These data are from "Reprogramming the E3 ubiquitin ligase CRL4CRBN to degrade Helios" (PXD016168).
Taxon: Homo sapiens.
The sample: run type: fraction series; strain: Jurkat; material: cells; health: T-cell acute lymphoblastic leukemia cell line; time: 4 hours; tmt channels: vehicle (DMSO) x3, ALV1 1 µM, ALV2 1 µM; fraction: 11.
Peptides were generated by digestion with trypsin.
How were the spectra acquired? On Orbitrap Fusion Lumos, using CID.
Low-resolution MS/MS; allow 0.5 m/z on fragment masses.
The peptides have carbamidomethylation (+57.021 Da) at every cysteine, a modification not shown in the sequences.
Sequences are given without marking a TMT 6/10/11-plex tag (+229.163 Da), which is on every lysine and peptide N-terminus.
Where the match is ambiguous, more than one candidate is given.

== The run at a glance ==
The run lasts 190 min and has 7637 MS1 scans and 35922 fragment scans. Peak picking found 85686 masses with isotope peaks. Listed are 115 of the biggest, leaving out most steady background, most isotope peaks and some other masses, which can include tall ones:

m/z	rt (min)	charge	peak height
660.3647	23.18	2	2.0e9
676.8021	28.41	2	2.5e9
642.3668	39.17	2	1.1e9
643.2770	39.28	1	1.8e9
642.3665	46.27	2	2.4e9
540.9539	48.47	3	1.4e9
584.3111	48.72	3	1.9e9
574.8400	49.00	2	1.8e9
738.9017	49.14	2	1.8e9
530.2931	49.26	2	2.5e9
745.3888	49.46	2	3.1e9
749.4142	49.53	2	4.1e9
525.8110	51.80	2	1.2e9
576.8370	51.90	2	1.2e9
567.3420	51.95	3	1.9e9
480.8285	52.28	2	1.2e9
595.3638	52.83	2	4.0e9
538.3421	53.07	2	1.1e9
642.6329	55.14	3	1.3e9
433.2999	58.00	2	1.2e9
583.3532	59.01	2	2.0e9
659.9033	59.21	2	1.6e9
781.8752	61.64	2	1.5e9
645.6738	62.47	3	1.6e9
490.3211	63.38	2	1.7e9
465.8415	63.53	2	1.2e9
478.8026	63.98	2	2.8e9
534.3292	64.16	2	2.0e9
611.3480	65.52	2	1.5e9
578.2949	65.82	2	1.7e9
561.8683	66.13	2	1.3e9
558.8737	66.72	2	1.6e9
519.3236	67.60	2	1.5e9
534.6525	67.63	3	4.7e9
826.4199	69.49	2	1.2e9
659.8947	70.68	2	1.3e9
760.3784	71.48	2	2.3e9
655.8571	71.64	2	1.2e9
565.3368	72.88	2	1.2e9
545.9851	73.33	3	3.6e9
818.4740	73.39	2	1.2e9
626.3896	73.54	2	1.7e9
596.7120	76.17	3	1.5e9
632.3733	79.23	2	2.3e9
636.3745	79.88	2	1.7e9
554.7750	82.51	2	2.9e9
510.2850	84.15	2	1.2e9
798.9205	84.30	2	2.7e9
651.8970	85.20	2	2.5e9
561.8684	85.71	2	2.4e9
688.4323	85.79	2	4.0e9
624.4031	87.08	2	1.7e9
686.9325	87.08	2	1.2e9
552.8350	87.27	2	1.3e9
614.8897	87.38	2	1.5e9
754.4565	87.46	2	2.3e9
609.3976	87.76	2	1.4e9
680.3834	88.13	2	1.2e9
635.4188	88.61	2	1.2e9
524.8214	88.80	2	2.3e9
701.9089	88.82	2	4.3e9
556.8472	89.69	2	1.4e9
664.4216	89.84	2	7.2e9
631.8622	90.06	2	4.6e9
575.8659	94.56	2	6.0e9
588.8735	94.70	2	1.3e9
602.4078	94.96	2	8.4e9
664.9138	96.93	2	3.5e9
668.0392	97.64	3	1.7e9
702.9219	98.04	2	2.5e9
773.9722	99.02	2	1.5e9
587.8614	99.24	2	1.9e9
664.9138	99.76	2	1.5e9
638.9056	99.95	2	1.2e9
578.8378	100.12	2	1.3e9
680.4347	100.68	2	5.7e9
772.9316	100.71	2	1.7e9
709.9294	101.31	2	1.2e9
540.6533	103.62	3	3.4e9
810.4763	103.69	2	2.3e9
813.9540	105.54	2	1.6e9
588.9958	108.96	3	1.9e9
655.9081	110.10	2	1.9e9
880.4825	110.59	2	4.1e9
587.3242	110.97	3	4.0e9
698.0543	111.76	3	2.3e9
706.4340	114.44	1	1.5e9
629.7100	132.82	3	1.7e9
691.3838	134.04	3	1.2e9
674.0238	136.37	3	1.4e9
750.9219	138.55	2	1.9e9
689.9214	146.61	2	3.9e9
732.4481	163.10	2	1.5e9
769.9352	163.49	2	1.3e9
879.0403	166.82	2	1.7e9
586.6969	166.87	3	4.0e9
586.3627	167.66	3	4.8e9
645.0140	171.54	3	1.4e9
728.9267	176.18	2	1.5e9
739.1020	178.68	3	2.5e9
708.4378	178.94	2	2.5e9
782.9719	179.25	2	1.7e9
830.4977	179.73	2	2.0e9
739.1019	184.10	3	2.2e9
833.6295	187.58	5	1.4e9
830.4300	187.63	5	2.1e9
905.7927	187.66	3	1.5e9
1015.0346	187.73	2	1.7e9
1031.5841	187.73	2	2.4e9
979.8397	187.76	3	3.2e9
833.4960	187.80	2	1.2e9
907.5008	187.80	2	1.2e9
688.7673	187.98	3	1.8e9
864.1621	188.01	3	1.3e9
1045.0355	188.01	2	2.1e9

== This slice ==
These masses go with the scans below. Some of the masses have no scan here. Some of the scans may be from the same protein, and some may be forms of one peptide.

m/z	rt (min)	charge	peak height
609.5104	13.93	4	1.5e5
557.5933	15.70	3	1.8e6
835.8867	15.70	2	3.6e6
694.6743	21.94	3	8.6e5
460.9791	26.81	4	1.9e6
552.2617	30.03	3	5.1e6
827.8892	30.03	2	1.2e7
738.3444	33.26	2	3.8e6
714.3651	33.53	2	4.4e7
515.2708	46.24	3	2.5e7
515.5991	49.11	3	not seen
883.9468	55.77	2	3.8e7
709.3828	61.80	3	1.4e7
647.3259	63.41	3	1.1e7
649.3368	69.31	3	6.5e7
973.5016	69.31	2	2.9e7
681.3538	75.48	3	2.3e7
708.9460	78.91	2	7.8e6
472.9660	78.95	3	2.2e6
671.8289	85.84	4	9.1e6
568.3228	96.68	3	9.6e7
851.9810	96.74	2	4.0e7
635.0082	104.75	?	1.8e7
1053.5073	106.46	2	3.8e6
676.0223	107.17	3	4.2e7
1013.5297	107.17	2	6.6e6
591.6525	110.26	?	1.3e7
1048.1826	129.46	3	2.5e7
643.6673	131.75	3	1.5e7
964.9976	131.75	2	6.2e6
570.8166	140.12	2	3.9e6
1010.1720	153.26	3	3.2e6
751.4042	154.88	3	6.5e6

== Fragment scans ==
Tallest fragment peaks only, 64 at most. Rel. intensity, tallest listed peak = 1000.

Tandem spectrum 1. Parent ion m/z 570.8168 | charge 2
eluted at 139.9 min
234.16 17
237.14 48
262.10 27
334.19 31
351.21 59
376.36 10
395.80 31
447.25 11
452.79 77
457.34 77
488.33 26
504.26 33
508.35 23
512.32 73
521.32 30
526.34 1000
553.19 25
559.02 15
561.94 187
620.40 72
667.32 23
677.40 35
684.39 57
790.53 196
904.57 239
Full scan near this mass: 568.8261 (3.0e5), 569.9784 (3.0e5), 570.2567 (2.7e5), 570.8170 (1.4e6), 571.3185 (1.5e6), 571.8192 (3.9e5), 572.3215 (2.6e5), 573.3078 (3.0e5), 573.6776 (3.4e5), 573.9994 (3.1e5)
Peak identities: 237.14 (y2), 334.19 (y3-NH3), 351.21 (y3), 447.25 (y4-NH3), 457.34 (b2), 504.26 (y5-NH3), 521.32 (y5), 561.94 (p-H2O++), 620.40 (b3), 667.32 (y6-NH3), 677.40 (b4), 684.39 (y6), 790.53 (b5), 904.57 (b6)
Interpretation: QVYGLNFA
Match confidence: 99%
Other contenders: none close
Protein: Ena/VASP-like protein (EVL, Q9UI08)

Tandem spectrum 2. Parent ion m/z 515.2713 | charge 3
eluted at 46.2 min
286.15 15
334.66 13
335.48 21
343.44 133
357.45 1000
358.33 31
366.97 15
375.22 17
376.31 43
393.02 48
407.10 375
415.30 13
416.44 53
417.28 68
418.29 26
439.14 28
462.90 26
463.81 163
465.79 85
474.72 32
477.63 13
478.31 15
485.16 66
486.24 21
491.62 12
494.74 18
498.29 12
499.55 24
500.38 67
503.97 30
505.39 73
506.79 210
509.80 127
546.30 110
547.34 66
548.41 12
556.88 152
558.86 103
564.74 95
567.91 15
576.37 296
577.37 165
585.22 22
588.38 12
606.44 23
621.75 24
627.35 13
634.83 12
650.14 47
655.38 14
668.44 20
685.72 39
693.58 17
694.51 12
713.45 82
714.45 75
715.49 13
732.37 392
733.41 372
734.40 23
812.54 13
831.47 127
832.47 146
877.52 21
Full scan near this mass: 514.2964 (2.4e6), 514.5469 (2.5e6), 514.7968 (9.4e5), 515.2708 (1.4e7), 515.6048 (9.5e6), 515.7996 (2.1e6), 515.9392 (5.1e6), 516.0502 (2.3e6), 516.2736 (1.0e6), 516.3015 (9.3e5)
Peak identities: 357.45 (b5++), 407.10 (b6++), 417.28 (y4), 418.29 (y4 isotope), 505.39 (b3), 546.30 (y5), 564.74 (b8++), 576.37 (b4), 713.45 (b5), 732.37 (y6), 812.54 (b6), 831.47 (y7)
Interpretation: FGAAHVWENGAR
Match confidence: 99%
Other contenders: none close
Protein: E3 ubiquitin-protein ligase RNF6 (RNF6, Q9Y252)

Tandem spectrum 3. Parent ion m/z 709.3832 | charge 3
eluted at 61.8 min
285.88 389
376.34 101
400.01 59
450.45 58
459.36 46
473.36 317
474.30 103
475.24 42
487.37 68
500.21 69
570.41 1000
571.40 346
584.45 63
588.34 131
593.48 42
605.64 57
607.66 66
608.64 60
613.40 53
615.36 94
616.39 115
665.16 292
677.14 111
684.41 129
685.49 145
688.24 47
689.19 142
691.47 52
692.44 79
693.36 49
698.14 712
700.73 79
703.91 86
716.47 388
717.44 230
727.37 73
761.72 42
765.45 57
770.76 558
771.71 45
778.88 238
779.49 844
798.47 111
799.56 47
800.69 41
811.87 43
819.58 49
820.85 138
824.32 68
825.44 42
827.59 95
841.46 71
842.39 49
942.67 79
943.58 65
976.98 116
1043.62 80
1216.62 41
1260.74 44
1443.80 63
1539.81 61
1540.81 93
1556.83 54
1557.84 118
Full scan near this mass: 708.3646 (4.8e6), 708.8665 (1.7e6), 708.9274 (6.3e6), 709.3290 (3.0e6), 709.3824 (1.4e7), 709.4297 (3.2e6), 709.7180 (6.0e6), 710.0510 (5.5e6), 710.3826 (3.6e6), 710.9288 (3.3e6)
Peak identities: 285.88 (y3++), 376.34 (y1), 400.01 (y5++), 473.36 (y2), 474.30 (y2 isotope), 570.41 (y3), 571.40 (y3 isotope), 588.34 (b3), 665.16 (b10++), 684.41 (y4), 716.47 (b4), 717.44 (b4 isotope), 778.88 (b12++), 798.47 (y5), 799.56 (y5 isotope), 819.58 (y13++), 827.59 (b13++), 1043.62 (b7), 1539.81 (b12-NH3), 1556.83 (b12)
Interpretation: CVVQPETGDLNNPPK
Match confidence: 99%
Other contenders: none close
Protein: Inositol 1,4,5-trisphosphate-gated calcium channel ITPR1 (ITPR1, Q14643)

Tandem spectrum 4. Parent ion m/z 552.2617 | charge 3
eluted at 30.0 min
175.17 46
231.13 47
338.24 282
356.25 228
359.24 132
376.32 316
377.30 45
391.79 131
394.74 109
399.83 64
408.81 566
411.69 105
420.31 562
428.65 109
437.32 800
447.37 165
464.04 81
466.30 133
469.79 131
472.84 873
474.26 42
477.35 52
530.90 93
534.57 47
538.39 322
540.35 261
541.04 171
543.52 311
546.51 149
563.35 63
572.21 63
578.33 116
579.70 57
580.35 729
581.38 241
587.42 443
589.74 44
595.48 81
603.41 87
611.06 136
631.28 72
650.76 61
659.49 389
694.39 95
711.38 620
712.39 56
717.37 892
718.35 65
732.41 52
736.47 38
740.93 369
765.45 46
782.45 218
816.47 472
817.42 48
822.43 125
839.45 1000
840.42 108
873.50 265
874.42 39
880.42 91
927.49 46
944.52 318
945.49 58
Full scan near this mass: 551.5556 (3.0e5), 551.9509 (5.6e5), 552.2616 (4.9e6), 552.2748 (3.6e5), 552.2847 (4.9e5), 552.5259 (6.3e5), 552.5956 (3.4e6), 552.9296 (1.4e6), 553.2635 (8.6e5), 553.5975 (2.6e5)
Peak identities: 175.17 (y1), 338.24 (y2), 356.25 (y5++), 391.79 (y6++), 420.31 (y7++), 437.32 (b6++), 466.30 (y3), 469.79 (y8++), 472.84 (b7++), 474.26 (b2), 538.39 (b8++), 546.51 (p-H2O+++), 563.35 (y4-NH3), 580.35 (y4), 581.38 (y4 isotope), 595.48 (b9++), 603.41 (b3), 659.49 (b10++), 694.39 (y5-NH3), 711.38 (y5), 712.39 (y5 isotope), 717.37 (b4), 718.35 (b4 isotope), 740.93 (b11++), 765.45 (y6-NH3), 782.45 (y6), 816.47 (b5), 817.42 (b5 isotope), 822.43 (y7-NH3), 839.45 (y7), 840.42 (y7 isotope), 873.50 (b6), 874.42 (b6 isotope), 927.49 (b7-NH3), 944.52 (b7), 945.49 (b7 isotope)
Interpretation: DEENVGAMNQYR
Match confidence: 99%
Other contenders: none close
Protein: Serine/threonine-protein kinase RIO2 (RIOK2, Q9BVS4)

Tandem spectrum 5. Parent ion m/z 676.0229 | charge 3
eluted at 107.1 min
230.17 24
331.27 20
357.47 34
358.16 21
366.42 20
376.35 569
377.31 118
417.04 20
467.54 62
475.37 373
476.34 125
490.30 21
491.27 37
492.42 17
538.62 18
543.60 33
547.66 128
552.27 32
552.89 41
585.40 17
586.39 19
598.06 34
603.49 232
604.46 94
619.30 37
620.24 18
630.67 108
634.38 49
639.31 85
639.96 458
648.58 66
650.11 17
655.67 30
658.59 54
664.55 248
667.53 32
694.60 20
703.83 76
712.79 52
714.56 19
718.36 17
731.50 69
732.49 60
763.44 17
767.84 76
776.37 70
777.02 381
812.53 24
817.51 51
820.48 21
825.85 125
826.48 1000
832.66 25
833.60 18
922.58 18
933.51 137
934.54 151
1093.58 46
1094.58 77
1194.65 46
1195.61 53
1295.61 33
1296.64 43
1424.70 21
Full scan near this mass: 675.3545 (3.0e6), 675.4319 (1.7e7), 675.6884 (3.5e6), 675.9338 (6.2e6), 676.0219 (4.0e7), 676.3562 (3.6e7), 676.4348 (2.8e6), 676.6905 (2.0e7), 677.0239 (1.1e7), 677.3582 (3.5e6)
Peak identities: 366.42 (y4++), 376.35 (y1), 377.31 (y1 isotope), 475.37 (y2), 476.34 (y2 isotope), 490.30 (b2), 547.66 (y7++ or b7++), 598.06 (b8++), 603.49 (y3), 604.46 (y3 isotope), 639.31 (b9-H2O++), 648.58 (b9++), 731.50 (y4), 763.44 (b4), 776.37 (b11++), 820.48 (b5), 825.85 (b12++), 832.66 (y5), 933.51 (b6 or y6), 1194.65 (b8), 1295.61 (b9)
Interpretation: MEWSGICTTQQVK
Match confidence: 99%
Other contenders: none close
Protein: General transcription factor 3C polypeptide 4 (GTF3C4, Q9UKN8)

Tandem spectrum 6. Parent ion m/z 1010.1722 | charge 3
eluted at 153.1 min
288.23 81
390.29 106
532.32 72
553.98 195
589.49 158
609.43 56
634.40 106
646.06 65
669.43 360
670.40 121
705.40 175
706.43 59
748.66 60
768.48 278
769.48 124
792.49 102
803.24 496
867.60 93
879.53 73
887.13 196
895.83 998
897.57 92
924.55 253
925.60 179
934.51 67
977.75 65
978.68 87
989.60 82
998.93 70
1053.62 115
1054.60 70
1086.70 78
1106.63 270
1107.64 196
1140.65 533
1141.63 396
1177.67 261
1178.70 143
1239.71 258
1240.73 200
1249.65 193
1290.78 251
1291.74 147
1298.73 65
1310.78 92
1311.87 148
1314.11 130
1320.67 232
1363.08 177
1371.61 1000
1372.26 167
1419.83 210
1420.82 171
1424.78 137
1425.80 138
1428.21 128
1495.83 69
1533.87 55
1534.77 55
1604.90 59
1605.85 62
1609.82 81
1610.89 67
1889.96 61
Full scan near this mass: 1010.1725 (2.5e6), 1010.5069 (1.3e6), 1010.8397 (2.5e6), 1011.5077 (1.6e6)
Peak identities: 288.23 (y2), 390.29 (b1), 532.32 (y4), 553.98 (b8++), 589.49 (b9++), 634.40 (b3), 646.06 (b10++), 669.43 (y5), 670.40 (y5 isotope), 705.40 (b4), 706.43 (b4 isotope), 748.66 (y14++), 768.48 (y6), 769.48 (y6 isotope), 792.49 (b5), 803.24 (b13++), 867.60 (y7), 879.53 (b6), 895.83 (b15++), 924.55 (y8), 925.60 (y8 isotope), 989.60 (b7-H2O), 1053.62 (y9), 1054.60 (y9 isotope), 1106.63 (b8), 1107.64 (b8 isotope), 1140.65 (y10), 1141.63 (y10 isotope), 1177.67 (b9), 1178.70 (b9 isotope), 1239.71 (y11), 1240.73 (y11 isotope), 1290.78 (b10), 1291.74 (b10 isotope), 1310.78 (y12), 1314.11 (b23++), 1371.61 (b24++), 1419.83 (b11), 1420.82 (b11 isotope), 1424.78 (y13), 1425.80 (y13 isotope), 1495.83 (y14), 1533.87 (b12), 1534.77 (b12 isotope), 1604.90 (b13), 1605.85 (b13 isotope), 1609.82 (y15), 1610.89 (y15 isotope)
Interpretation: CPFASSQVALENANAVSEGVVHEDLR
Match confidence: 99%
Other contenders: none close
Protein: Nucleolar protein 56 (NOP56, O00567)

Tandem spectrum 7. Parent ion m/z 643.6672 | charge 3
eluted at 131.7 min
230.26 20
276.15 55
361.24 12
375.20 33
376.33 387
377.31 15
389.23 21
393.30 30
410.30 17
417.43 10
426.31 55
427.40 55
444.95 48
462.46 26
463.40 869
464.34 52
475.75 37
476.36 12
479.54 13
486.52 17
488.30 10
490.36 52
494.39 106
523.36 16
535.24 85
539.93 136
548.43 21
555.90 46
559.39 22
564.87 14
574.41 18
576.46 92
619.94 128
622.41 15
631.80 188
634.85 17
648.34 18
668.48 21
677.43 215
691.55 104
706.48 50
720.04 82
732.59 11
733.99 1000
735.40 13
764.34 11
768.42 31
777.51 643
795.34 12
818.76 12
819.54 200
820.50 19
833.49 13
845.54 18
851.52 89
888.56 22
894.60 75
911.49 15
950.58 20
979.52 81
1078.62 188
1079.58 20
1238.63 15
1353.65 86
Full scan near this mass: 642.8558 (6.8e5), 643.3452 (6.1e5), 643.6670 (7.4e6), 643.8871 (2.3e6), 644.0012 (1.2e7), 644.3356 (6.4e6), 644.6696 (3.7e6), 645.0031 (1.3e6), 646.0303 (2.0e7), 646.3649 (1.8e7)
Peak identities: 376.33 (y1), 377.31 (y1 isotope), 426.31 (y5++), 463.40 (y2), 464.34 (y2 isotope), 475.75 (y6++), 490.36 (b6++), 539.93 (b7++), 555.90 (y7++), 559.39 (b3), 576.46 (y3), 619.94 (b8++), 668.48 (b9-H2O++), 691.55 (y4), 706.48 (b4), 733.99 (b10++), 768.42 (b11-H2O++), 777.51 (b11++), 819.54 (b5), 820.50 (b5 isotope), 851.52 (y5), 950.58 (y6), 979.52 (b6), 1078.62 (b7), 1079.58 (b7 isotope), 1238.63 (b8), 1353.65 (b9)
Interpretation: EAEFICVCDISK
Match confidence: 99%
Other contenders: none close
Protein: Meiosis regulator and mRNA stability factor 1 (MARF1, Q9Y4F3)

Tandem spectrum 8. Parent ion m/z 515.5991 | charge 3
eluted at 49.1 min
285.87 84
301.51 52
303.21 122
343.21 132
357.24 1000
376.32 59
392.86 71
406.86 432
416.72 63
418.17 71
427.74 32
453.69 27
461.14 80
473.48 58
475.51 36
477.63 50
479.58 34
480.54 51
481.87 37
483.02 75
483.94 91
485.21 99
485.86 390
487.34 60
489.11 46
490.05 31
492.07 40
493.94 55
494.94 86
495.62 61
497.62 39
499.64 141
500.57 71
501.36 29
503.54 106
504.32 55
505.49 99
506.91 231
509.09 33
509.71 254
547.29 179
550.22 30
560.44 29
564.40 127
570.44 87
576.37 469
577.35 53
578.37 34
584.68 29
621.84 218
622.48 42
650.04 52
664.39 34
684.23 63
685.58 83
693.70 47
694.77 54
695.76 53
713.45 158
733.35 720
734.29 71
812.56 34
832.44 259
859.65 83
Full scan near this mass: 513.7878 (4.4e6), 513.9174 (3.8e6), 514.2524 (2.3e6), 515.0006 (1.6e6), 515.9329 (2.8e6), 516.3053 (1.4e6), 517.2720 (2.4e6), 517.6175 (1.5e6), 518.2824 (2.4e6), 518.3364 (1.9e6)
Relative to scan 2, this peptide measures about 0.98 Da heavier. The peaks in common include that scan's b4, b5, b5++, b6, b6++ and b8++.
Peak identities: 303.21 (y3), 357.24 (b5++), 406.86 (b6++), 416.72 (y7++), 418.17 (y4), 485.21 (y8++), 487.34 (b3-H2O), 499.64 (b7++), 509.71 (p-H2O+++), 547.29 (y5), 564.40 (b8++), 576.37 (b4), 577.35 (b4 isotope), 621.84 (b9++), 713.45 (b5), 733.35 (y6), 734.29 (y6 isotope), 812.56 (b6), 832.44 (y7)
Interpretation: FGAAHVWEN(+0.98)GAR
Match confidence: 99%
Other contenders: none close
Protein: E3 ubiquitin-protein ligase RNF6 (RNF6, Q9Y252)

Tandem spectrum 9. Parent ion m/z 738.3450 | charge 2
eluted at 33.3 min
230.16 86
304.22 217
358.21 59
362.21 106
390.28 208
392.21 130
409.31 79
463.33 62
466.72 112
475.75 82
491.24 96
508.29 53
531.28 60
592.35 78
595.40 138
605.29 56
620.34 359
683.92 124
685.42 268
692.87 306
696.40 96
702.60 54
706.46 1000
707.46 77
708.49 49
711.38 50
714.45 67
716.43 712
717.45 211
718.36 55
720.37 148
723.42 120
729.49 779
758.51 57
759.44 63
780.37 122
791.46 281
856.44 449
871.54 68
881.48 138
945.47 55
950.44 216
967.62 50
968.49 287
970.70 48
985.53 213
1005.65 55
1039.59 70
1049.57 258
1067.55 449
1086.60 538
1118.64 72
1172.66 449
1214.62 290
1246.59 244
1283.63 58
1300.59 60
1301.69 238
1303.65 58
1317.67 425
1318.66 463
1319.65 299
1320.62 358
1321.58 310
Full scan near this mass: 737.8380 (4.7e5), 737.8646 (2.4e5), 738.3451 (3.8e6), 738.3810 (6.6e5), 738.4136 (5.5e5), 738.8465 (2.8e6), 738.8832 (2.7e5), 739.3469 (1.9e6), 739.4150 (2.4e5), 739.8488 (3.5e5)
Peak identities: 362.21 (a1), 390.28 (b1), 392.21 (y3-NH3), 409.31 (y3), 463.33 (a2), 491.24 (b2), 508.29 (y4), 592.35 (a3), 595.40 (y5), 620.34 (b3), 696.40 (y6), 729.49 (p-H2O++), 780.37 (b4), 856.44 (y7), 881.48 (b5), 950.44 (b6-H2O), 967.62 (y8-H2O), 968.49 (b6), 985.53 (y8), 1039.59 (a7), 1049.57 (b7-H2O), 1067.55 (b7), 1086.60 (y9), 1214.62 (b8), 1283.63 (b9-H2O), 1301.69 (b9)
Interpretation: CTECTSVFSR
Match confidence: 99%
Other contenders: none close
Protein: Cytosolic Fe-S cluster assembly factor NUBP2 (NUBP2, Q9Y5Y2)

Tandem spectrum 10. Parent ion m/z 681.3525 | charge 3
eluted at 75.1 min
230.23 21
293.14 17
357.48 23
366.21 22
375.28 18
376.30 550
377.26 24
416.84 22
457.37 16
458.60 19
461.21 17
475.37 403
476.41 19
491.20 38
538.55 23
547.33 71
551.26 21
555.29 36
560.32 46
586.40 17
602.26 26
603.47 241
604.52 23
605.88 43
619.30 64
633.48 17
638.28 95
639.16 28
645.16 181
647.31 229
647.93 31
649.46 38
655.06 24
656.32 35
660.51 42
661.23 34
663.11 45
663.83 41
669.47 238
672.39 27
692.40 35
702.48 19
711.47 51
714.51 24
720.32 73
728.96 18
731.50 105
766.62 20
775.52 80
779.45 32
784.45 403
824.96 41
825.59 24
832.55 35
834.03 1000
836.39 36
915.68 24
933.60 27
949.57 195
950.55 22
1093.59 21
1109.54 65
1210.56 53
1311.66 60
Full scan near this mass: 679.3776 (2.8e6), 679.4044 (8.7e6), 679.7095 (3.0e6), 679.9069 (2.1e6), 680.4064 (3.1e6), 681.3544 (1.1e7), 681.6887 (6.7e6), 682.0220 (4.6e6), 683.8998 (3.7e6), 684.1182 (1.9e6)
Relative to scan 5, the neutral mass is about 15.99 Da heavier. Shared peaks include that scan's y1, y2, y3, y4 and y5. Shifted by that mass, divided by the ion's charge: scan 5's b4 to 779.45, b5 to 836.39, b8 to 1210.56, b8++ to 605.88, b9 to 1311.66.
Peak identities: 376.30 (y1), 416.84 (y5++), 457.37 (y2-H2O), 475.37 (y2), 476.41 (y2 isotope), 547.33 (y7++), 555.29 (b7++), 603.47 (y3), 604.52 (y3 isotope), 605.88 (b8++), 647.31 (b9-H2O++), 656.32 (b9++), 692.40 (b3), 711.47 (b10-H2O++), 714.51 (y4-NH3), 720.32 (b10++), 731.50 (y4), 775.52 (b11-H2O++), 779.45 (b4), 784.45 (b11++), 832.55 (y5), 836.39 (b5), 933.60 (y6), 949.57 (b6), 950.55 (b6 isotope), 1093.59 (y7), 1109.54 (b7), 1210.56 (b8), 1311.66 (b9)
Interpretation: M(+15.99)EWSGICTTQQVK
Match confidence: 99%
Other contenders: none close
Protein: General transcription factor 3C polypeptide 4 (GTF3C4, Q9UKN8)

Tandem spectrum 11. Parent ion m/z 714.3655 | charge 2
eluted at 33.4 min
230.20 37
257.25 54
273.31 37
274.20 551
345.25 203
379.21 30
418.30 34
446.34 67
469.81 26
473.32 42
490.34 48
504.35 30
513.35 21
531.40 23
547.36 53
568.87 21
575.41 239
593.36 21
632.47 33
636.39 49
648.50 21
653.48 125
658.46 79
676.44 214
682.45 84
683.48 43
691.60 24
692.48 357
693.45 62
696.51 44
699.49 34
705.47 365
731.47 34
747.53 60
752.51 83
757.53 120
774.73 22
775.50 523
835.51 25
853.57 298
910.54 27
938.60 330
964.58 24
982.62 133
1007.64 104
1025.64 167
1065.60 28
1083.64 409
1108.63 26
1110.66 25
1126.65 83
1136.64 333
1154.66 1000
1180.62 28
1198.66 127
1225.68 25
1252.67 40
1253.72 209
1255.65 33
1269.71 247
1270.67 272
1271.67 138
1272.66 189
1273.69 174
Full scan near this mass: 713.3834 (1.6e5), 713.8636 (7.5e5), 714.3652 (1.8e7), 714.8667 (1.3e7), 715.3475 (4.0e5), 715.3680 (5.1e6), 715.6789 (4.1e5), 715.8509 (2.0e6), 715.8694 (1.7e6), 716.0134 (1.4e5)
Peak identities: 257.25 (y2-NH3), 274.20 (y2), 345.25 (b1), 446.34 (b2), 473.32 (y4-NH3), 490.34 (y4), 547.36 (a3), 575.41 (b3), 636.39 (y5-NH3), 648.50 (a4), 653.48 (y5), 658.46 (b4-H2O), 676.44 (b4), 705.47 (p-H2O++), 747.53 (a5), 752.51 (y6), 757.53 (b5-H2O), 775.50 (b5), 835.51 (y7-H2O), 853.57 (y7), 910.54 (a6), 938.60 (b6), 964.58 (y8-H2O), 982.62 (y8), 1007.64 (b7-H2O), 1025.64 (b7), 1065.60 (y9-H2O), 1083.64 (y9), 1126.65 (a8), 1136.64 (b8-H2O), 1154.66 (b8), 1225.68 (a9), 1253.72 (b9)
Interpretation: DTETVYSEVR
Match confidence: 99%
Other contenders: none close
Protein: Platelet endothelial cell adhesion molecule (PECAM1, P16284)

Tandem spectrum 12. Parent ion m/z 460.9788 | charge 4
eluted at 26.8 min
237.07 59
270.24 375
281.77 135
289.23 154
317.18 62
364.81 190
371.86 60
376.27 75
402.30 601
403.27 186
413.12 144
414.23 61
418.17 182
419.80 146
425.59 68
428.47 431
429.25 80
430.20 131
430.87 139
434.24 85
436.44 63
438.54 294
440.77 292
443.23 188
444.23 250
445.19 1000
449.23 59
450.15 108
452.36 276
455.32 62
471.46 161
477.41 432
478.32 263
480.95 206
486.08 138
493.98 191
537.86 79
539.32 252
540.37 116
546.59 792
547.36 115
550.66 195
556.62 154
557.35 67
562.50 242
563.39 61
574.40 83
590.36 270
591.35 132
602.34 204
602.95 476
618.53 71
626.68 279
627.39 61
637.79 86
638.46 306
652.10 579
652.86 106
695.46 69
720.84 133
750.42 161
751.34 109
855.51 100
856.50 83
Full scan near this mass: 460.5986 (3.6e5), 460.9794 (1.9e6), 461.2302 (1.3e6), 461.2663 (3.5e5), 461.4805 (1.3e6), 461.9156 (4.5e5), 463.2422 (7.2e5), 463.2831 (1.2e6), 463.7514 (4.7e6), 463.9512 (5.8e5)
Peak identities: 270.24 (y4++), 289.23 (y2), 317.18 (b1), 402.30 (y3), 403.27 (y3 isotope), 428.47 (y7++), 444.23 (b5++), 449.23 (a2), 477.41 (b2), 493.98 (b6++), 539.32 (y4), 540.37 (y4 isotope), 546.59 (y9++), 590.36 (b3), 591.35 (b3 isotope), 602.34 (b8++), 626.68 (y10++), 638.46 (y5), 652.10 (b9++), 695.46 (y6), 750.42 (b4), 855.51 (y7)
Interpretation: SCICHVCGVHLNR
Match confidence: 99%
Other contenders: none close
Protein: Ubiquitin carboxyl-terminal hydrolase 22 (USP22, Q9UPT9)

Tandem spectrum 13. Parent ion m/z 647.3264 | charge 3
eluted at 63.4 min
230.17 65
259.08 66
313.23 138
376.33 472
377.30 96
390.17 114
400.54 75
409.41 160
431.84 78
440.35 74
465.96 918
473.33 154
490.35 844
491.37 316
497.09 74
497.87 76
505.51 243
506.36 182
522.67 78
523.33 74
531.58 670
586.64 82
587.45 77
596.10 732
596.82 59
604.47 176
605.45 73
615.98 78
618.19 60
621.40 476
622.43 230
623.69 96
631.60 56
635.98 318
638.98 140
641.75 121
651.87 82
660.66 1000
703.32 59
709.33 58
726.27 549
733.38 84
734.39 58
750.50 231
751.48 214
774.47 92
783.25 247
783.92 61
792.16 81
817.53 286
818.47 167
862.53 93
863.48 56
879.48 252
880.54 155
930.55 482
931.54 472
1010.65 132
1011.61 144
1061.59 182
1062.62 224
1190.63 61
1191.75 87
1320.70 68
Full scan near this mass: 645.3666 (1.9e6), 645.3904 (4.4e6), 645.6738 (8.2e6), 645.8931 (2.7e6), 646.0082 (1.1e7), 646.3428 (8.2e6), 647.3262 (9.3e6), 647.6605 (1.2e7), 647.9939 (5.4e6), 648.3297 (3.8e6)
Peak identities: 376.33 (y1), 377.30 (y1 isotope), 409.41 (b9++), 440.35 (y5++), 465.96 (b10++), 473.33 (y2-NH3), 490.35 (y2), 491.37 (y2 isotope), 531.58 (b11++), 596.10 (b12++), 604.47 (y3-NH3), 605.45 (y3-NH3 isotope), 621.40 (y3), 622.43 (y3 isotope), 638.98 (y10-H2O++), 641.75 (p-H2O+++), 660.66 (b13++), 703.32 (b7), 726.27 (b14++), 733.38 (y13++ or y4-NH3), 750.50 (y4), 783.25 (b15++), 817.53 (b9), 818.47 (b9 isotope), 862.53 (y5-NH3), 863.48 (y5-NH3 isotope), 879.48 (y5), 880.54 (y5 isotope), 930.55 (b10), 1010.65 (y6), 1061.59 (b11), 1190.63 (b12)
Interpretation: ASSGGGGGGLMEEMNK
Match confidence: 99%
Other contenders: none close
Protein: Ena/VASP-like protein (EVL, Q9UI08)

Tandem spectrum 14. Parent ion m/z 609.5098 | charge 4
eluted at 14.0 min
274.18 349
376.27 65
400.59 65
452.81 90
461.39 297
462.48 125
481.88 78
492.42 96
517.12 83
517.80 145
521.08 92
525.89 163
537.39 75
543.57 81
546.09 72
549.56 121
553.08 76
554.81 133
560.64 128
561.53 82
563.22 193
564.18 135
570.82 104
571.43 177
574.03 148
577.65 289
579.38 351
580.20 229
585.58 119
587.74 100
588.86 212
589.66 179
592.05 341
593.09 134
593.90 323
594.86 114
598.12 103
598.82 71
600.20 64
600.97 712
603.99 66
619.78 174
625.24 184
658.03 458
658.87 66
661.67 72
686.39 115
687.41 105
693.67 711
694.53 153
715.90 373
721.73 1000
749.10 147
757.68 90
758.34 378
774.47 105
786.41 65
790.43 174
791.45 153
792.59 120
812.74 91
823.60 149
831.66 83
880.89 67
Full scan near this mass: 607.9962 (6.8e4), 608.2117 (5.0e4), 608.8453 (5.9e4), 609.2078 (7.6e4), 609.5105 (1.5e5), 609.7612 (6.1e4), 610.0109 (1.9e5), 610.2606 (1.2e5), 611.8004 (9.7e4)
Peak identities: 274.18 (y2), 579.38 (b3), 658.03 (y11++), 693.67 (y12++), 721.73 (b17+++ or b11-H2O++), 790.43 (b5), 823.60 (y14++)
Interpretation: M(+15.99)SDPNMEAN(+0.98)SHYGHNDDVR
Match confidence: 45%
Other contenders: M(+15.99)SDPNMEANSHYGHN(+0.98)DDVR, probability 20%; MSDPNM(+15.99)EAN(+0.98)SHYGHNDDVR, probability 15%; none of these, probability 20%
Localization is not certain.
Protein: Platelet endothelial cell adhesion molecule (PECAM1, P16284), if the peptide is right

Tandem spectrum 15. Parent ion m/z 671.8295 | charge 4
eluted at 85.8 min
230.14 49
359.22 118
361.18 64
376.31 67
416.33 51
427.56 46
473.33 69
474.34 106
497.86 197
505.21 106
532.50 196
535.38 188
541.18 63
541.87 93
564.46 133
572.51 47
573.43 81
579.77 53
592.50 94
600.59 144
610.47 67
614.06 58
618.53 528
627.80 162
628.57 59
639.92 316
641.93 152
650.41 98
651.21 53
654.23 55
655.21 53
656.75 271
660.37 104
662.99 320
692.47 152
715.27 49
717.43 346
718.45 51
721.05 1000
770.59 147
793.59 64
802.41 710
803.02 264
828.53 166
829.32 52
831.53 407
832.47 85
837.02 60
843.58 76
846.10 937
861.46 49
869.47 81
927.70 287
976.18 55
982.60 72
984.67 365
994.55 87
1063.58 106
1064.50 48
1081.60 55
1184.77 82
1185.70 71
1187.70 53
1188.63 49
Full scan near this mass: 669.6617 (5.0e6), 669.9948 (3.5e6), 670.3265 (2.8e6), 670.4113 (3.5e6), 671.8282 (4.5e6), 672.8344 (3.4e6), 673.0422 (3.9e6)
Peak identities: no ion series assigned
Interpretation: no peptide assigned

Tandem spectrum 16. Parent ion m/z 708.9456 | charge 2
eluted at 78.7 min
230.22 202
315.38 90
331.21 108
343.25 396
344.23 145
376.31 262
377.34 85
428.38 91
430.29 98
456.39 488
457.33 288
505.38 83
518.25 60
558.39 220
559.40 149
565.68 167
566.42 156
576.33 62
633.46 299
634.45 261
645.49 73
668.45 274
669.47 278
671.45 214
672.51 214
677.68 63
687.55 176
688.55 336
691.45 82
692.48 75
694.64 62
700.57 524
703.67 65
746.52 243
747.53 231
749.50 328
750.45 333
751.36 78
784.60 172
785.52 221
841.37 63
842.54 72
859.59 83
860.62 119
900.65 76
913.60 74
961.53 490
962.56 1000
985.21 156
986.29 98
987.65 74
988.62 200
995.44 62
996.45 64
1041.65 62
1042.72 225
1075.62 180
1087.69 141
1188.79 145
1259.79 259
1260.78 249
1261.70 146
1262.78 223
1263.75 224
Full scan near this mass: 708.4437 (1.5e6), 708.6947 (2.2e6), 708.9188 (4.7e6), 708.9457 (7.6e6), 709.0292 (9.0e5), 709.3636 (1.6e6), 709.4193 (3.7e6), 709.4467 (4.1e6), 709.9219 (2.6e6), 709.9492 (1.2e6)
Peak identities: 331.21 (b1), 376.31 (y1), 377.34 (y1 isotope), 430.29 (b2), 505.38 (y2), 558.39 (b3), 576.33 (y3), 633.46 (y4), 671.45 (b4), 746.52 (y5), 784.60 (b5), 842.54 (y6-NH3), 859.59 (y6), 987.65 (y7), 1041.65 (b8)
Interpretation: TVQILGAEK
Match confidence: 99%
Other contenders: none close
Protein: Nucleolar protein 56 (NOP56, O00567) (or a close relative)

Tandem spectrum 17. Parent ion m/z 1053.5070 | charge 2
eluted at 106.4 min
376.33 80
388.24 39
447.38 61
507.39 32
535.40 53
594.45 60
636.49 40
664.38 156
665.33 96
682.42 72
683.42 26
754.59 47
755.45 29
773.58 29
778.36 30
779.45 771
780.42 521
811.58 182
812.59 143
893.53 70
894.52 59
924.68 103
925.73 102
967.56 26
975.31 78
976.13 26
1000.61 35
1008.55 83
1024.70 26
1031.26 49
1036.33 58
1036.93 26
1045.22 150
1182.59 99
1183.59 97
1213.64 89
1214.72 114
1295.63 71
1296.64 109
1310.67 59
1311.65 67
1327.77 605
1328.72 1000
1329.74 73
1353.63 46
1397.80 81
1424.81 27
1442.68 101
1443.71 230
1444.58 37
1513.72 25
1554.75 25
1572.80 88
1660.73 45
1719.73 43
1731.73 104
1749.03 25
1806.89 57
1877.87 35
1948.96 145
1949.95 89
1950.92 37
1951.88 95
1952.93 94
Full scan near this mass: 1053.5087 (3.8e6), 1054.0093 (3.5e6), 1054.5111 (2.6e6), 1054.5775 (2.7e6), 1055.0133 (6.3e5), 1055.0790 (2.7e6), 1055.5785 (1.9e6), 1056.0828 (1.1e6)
Peak identities: 376.33 (y1), 388.24 (b2), 447.38 (y2), 507.39 (a3), 535.40 (b3), 594.45 (y3), 636.49 (a4), 664.38 (b4), 754.59 (y4), 755.45 (y4 isotope), 779.45 (b5), 811.58 (y5), 893.53 (b6), 924.68 (y6), 1182.59 (b8), 1213.64 (y8), 1295.63 (b9), 1310.67 (y9-NH3), 1327.77 (y9), 1424.81 (y10-H2O), 1442.68 (y10), 1554.75 (y11-NH3)
Interpretation: ASFEN(+0.98)NCEIGCFAK
Match confidence: 80%
Other contenders: ASFENN(+0.98)CEIGCFAK, probability 15%
Localization is not certain.
Protein: Eukaryotic translation initiation factor 6 (EIF6, P56537)

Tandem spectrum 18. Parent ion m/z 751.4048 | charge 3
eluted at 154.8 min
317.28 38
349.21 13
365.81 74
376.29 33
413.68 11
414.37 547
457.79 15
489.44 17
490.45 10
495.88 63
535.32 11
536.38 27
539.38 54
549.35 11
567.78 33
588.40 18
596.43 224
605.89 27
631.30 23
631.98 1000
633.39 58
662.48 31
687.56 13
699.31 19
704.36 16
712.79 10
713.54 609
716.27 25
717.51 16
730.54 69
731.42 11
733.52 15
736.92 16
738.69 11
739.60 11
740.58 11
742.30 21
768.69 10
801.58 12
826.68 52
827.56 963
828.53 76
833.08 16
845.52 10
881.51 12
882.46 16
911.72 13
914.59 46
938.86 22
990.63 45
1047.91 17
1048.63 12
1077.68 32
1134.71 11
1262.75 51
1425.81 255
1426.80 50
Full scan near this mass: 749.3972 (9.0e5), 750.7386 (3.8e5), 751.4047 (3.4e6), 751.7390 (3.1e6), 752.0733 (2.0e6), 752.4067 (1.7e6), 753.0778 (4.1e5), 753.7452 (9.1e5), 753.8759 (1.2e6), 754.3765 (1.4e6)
Peak identities: 317.28 (y3++), 365.81 (y4++), 376.29 (y1), 414.37 (y5++), 495.88 (y6++), 536.38 (y2), 539.38 (b7++), 567.78 (b8++), 596.43 (b9++), 631.98 (b10++), 633.39 (y3), 713.54 (b11++), 730.54 (y4), 731.42 (y4 isotope), 827.56 (y5), 828.53 (y5 isotope), 914.59 (b6), 990.63 (y6), 1077.68 (b7), 1134.71 (b8), 1262.75 (b10), 1425.81 (b11), 1426.80 (b11 isotope)
Interpretation: LCNALLYGGAYPPPCK
Match confidence: 99%
Other contenders: none close
Protein: Ski oncogene (SKI, P12755)

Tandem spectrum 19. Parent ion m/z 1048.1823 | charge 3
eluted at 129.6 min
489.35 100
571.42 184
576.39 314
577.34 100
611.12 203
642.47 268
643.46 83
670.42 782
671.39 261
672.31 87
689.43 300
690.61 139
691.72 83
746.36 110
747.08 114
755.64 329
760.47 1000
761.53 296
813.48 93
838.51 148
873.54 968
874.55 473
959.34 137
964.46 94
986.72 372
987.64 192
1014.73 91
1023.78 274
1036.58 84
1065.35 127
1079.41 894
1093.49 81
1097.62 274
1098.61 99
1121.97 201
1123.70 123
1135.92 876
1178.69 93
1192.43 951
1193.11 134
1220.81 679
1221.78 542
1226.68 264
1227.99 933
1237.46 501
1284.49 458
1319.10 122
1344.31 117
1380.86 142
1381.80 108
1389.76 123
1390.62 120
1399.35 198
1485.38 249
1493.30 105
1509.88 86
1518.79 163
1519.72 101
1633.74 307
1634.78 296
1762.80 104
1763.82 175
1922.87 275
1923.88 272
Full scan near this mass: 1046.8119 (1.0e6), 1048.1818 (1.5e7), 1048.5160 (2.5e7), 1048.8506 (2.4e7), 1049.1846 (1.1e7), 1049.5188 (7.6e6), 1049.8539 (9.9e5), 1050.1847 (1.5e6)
Peak identities: 489.35 (y4), 571.42 (b4), 576.39 (y5), 577.34 (y5 isotope), 611.12 (y11++), 642.47 (a5), 670.42 (b5), 689.43 (y6), 690.61 (y6 isotope), 755.64 (y13++), 760.47 (y7), 761.53 (y7 isotope), 838.51 (b7), 873.54 (y8), 874.55 (y8 isotope), 959.34 (y16++), 986.72 (y9), 987.64 (y9 isotope), 1014.73 (y17-H2O++), 1023.78 (y17++), 1079.41 (b18++), 1097.62 (b10), 1098.61 (b10 isotope), 1123.70 (y10), 1135.92 (b19++), 1192.43 (b20++), 1220.81 (y11), 1221.78 (y11 isotope), 1226.68 (b11), 1227.99 (b21++), 1237.46 (y22++), 1284.49 (b22++), 1380.86 (y12), 1381.80 (y12 isotope), 1389.76 (b12), 1390.62 (b12 isotope), 1509.88 (y13), 1518.79 (b13), 1519.72 (b13 isotope), 1633.74 (b14), 1634.78 (b14 isotope), 1762.80 (b15), 1922.87 (b16), 1923.88 (b16 isotope)
Interpretation: VQGGVPAGSDEYEDECPHLIALSSLNR
Match confidence: 99%
Other contenders: none close
Protein: Serine/threonine-protein kinase RIO2 (RIOK2, Q9BVS4)

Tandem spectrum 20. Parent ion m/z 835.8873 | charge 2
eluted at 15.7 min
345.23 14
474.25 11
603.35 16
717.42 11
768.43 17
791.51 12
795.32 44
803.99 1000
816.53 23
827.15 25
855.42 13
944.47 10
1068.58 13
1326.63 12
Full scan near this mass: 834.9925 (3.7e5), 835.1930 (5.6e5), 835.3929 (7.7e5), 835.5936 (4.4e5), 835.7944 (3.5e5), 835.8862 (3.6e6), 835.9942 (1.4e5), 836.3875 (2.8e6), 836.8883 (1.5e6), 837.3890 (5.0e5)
Against scan 4, the neutral mass is about 16.00 Da heavier. Recurring here: scan 4's b2, b3, b4, b5 and b7.
Peak identities: 345.23 (b1), 474.25 (b2), 603.35 (b3), 717.42 (b4), 816.53 (b5), 827.15 (p-H2O++), 944.47 (b7), 1068.58 (y9), 1326.63 (y11)
Interpretation: DEENVGAM(+15.99)NQYR
Match confidence: 90%
Other contenders: none close
Protein: Serine/threonine-protein kinase RIO2 (RIOK2, Q9BVS4)

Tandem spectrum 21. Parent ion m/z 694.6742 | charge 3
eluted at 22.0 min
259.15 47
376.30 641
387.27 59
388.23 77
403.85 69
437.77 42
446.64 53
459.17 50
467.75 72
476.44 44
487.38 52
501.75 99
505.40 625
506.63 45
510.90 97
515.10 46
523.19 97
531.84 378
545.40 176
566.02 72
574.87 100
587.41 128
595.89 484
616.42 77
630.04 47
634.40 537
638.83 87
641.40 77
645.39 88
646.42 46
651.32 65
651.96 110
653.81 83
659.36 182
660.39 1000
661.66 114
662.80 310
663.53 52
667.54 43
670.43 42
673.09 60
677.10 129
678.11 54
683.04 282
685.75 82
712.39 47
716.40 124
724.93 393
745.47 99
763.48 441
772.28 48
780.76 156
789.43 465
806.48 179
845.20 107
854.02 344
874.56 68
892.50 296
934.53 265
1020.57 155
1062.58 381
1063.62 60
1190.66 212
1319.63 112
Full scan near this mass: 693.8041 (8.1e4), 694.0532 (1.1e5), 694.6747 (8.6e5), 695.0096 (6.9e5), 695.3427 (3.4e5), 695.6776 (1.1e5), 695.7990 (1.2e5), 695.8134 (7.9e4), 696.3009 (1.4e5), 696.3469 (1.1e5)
Peak identities: 376.30 (y1), 467.75 (b6++), 487.38 (y2-H2O), 505.40 (y2), 510.90 (y6++), 531.84 (b7++), 545.40 (b3), 566.02 (y7-H2O++), 574.87 (y7++), 595.89 (b8++), 616.42 (y3-H2O), 630.04 (y8-H2O++), 634.40 (y3), 638.83 (y8++), 641.40 (b4-H2O), 659.36 (b4), 660.39 (b9++), 712.39 (y9++), 724.93 (b10++), 745.47 (y4-H2O), 763.48 (y4), 789.43 (b11++), 806.48 (b5), 845.20 (b12-H2O++), 854.02 (b12++), 892.50 (y5), 934.53 (b6), 1020.57 (y6), 1062.58 (b7), 1063.62 (b7 isotope), 1190.66 (b8), 1319.63 (b9)
Interpretation: SDLNM(+15.99)QQQEEEEK
Match confidence: 99%
Other contenders: none close
Protein: Bridge-like lipid transfer protein family member 2 (BLTP2, Q14667)

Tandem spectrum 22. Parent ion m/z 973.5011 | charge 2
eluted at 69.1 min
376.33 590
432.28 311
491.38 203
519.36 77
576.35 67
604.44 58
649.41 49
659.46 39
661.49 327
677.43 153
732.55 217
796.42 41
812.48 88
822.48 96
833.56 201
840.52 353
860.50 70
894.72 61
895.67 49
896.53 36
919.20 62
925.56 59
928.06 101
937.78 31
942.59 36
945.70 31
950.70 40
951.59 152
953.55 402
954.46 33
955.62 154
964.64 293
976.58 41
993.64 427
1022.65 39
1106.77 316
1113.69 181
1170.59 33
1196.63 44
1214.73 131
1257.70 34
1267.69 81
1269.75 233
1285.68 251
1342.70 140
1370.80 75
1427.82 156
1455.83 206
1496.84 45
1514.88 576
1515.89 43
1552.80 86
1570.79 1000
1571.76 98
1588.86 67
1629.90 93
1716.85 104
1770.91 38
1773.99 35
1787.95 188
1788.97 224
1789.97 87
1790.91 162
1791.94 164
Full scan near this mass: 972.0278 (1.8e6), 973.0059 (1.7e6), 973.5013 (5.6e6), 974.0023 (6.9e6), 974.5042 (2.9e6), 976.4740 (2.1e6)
Peak identities: 376.33 (y1), 432.28 (b2), 491.38 (y2 or a3), 519.36 (b3), 576.35 (b4), 604.44 (y3), 649.41 (a5), 659.46 (b5-H2O), 661.49 (y4), 677.43 (b5), 732.55 (y5), 812.48 (a6), 822.48 (b6-H2O), 833.56 (y6), 840.52 (b6), 925.56 (a7), 953.55 (b7), 954.46 (b7 isotope), 964.64 (p-H2O++), 976.58 (y7-NH3), 993.64 (y7), 1106.77 (y8), 1113.69 (b8), 1196.63 (b9-H2O), 1214.73 (b9), 1257.70 (a10), 1267.69 (b10-H2O), 1269.75 (y9), 1285.68 (b10), 1342.70 (b11), 1370.80 (y10), 1427.82 (y11), 1455.83 (b12), 1496.84 (y12-H2O), 1514.88 (y12), 1515.89 (y12 isotope), 1552.80 (b13-H2O), 1570.79 (b13), 1571.76 (b13 isotope), 1629.90 (y13)
Interpretation: SDSGTYICTAGIDK
Match confidence: 99%
Other contenders: none close
Protein: Platelet endothelial cell adhesion molecule (PECAM1, P16284)

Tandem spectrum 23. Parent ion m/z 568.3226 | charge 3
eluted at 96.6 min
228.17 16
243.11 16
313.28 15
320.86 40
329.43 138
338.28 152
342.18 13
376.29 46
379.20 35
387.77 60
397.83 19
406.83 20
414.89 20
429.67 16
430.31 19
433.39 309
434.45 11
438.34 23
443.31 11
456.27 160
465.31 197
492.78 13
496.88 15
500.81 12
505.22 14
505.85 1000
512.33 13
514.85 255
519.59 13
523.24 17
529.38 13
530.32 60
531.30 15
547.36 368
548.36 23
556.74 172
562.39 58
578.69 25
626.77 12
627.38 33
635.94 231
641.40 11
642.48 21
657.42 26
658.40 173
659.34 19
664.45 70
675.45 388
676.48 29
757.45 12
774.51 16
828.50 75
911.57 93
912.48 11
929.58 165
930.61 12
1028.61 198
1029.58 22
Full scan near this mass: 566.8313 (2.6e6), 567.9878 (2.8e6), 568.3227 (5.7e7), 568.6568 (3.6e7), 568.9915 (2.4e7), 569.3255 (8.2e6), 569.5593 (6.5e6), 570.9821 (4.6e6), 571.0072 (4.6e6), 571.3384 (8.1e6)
Peak identities: 338.28 (y4++), 376.29 (y1), 387.77 (y5++), 433.39 (y2), 434.45 (y2 isotope), 438.34 (y6++), 456.27 (b6-H2O++), 465.31 (b6++), 505.85 (b7-H2O++), 514.85 (b7++), 530.32 (y3-NH3), 531.30 (y3-NH3 isotope), 547.36 (y3), 548.36 (y3 isotope), 562.39 (p-H2O+++), 635.94 (b9++), 642.48 (b4), 657.42 (y4-H2O), 658.40 (y4-NH3), 659.34 (y4-NH3 isotope), 664.45 (b10++), 675.45 (y4), 676.48 (y4 isotope), 774.51 (y5), 828.50 (b5), 911.57 (b6-H2O), 912.48 (b6-H2O isotope), 929.58 (b6), 930.61 (b6 isotope), 1028.61 (b7), 1029.58 (b7 isotope)
Interpretation: SLPDWTVQNGK
Match confidence: 99%
Other contenders: none close
Protein: Platelet endothelial cell adhesion molecule (PECAM1, P16284)

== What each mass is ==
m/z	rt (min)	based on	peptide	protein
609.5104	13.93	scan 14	M(+15.99)SDPNMEAN(+0.98)SHYGHNDDVR (only a guess)	PECAM1, if the peptide is right
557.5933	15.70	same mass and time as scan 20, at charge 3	DEENVGAM(+15.99)NQYR	RIOK2
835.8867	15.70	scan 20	DEENVGAM(+15.99)NQYR	RIOK2
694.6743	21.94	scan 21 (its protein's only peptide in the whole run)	SDLNM(+15.99)QQQEEEEK	BLTP2 (rests on one peptide)
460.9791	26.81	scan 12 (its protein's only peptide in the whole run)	SCICHVCGVHLNR	USP22 (rests on one peptide)
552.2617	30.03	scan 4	DEENVGAMNQYR	RIOK2
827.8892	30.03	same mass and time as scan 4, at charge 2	DEENVGAMNQYR	RIOK2
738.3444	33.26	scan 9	CTECTSVFSR	NUBP2
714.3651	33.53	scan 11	DTETVYSEVR	PECAM1
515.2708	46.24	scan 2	FGAAHVWENGAR	RNF6
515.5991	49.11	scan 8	FGAAHVWEN(+0.98)GAR	RNF6
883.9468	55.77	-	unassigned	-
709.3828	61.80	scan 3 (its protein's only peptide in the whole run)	CVVQPETGDLNNPPK	ITPR1 (rests on one peptide)
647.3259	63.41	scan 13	ASSGGGGGGLMEEMNK	EVL
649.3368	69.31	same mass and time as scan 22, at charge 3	SDSGTYICTAGIDK	PECAM1
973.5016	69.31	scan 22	SDSGTYICTAGIDK	PECAM1
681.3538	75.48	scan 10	M(+15.99)EWSGICTTQQVK	GTF3C4
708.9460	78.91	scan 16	TVQILGAEK	NOP56 (or a close relative)
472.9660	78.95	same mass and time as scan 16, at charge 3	TVQILGAEK	NOP56 (or a close relative)
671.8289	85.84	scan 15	unassigned	-
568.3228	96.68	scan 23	SLPDWTVQNGK	PECAM1
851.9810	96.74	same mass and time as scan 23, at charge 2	SLPDWTVQNGK	PECAM1
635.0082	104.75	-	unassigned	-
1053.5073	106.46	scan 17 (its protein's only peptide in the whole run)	ASFEN(+0.98)NCEIGCFAK (site uncertain)	EIF6 (rests on one peptide)
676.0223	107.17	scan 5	MEWSGICTTQQVK	GTF3C4
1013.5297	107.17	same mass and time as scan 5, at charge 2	MEWSGICTTQQVK	GTF3C4
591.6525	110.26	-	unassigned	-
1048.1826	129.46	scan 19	VQGGVPAGSDEYEDECPHLIALSSLNR	RIOK2
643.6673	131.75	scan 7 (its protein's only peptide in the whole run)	EAEFICVCDISK	MARF1 (rests on one peptide)
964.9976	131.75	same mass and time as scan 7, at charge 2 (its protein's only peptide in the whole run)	EAEFICVCDISK	MARF1 (rests on one peptide)
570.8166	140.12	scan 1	QVYGLNFA	EVL
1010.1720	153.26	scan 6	CPFASSQVALENANAVSEGVVHEDLR	NOP56
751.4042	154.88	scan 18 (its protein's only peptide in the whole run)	LCNALLYGGAYPPPCK	SKI (rests on one peptide)

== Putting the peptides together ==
- Scans 1 and 13: 2 peptides of Ena/VASP-like protein (EVL, Q9UI08). These scans cover residues 86-93 and 258-273 of its 416 residues.
- Scans 4, 19 and 20: 2 peptides of Serine/threonine-protein kinase RIO2 (RIOK2, Q9BVS4). These scans cover residues 434-460 and 467-478 of its 552 residues.
- Scans 6 and 16: 2 peptides of Nucleolar protein 56 (NOP56, O00567). These scans cover residues 52-77 and 325-333 of its 594 residues. 1 of the peptides could also come from a close relative.
- Scans 11, 22 and 23: 3 peptides of Platelet endothelial cell adhesion molecule (PECAM1, P16284). These scans cover residues 41-51, 379-392 and 708-717 of its 738 residues. Scan 14 may belong here too.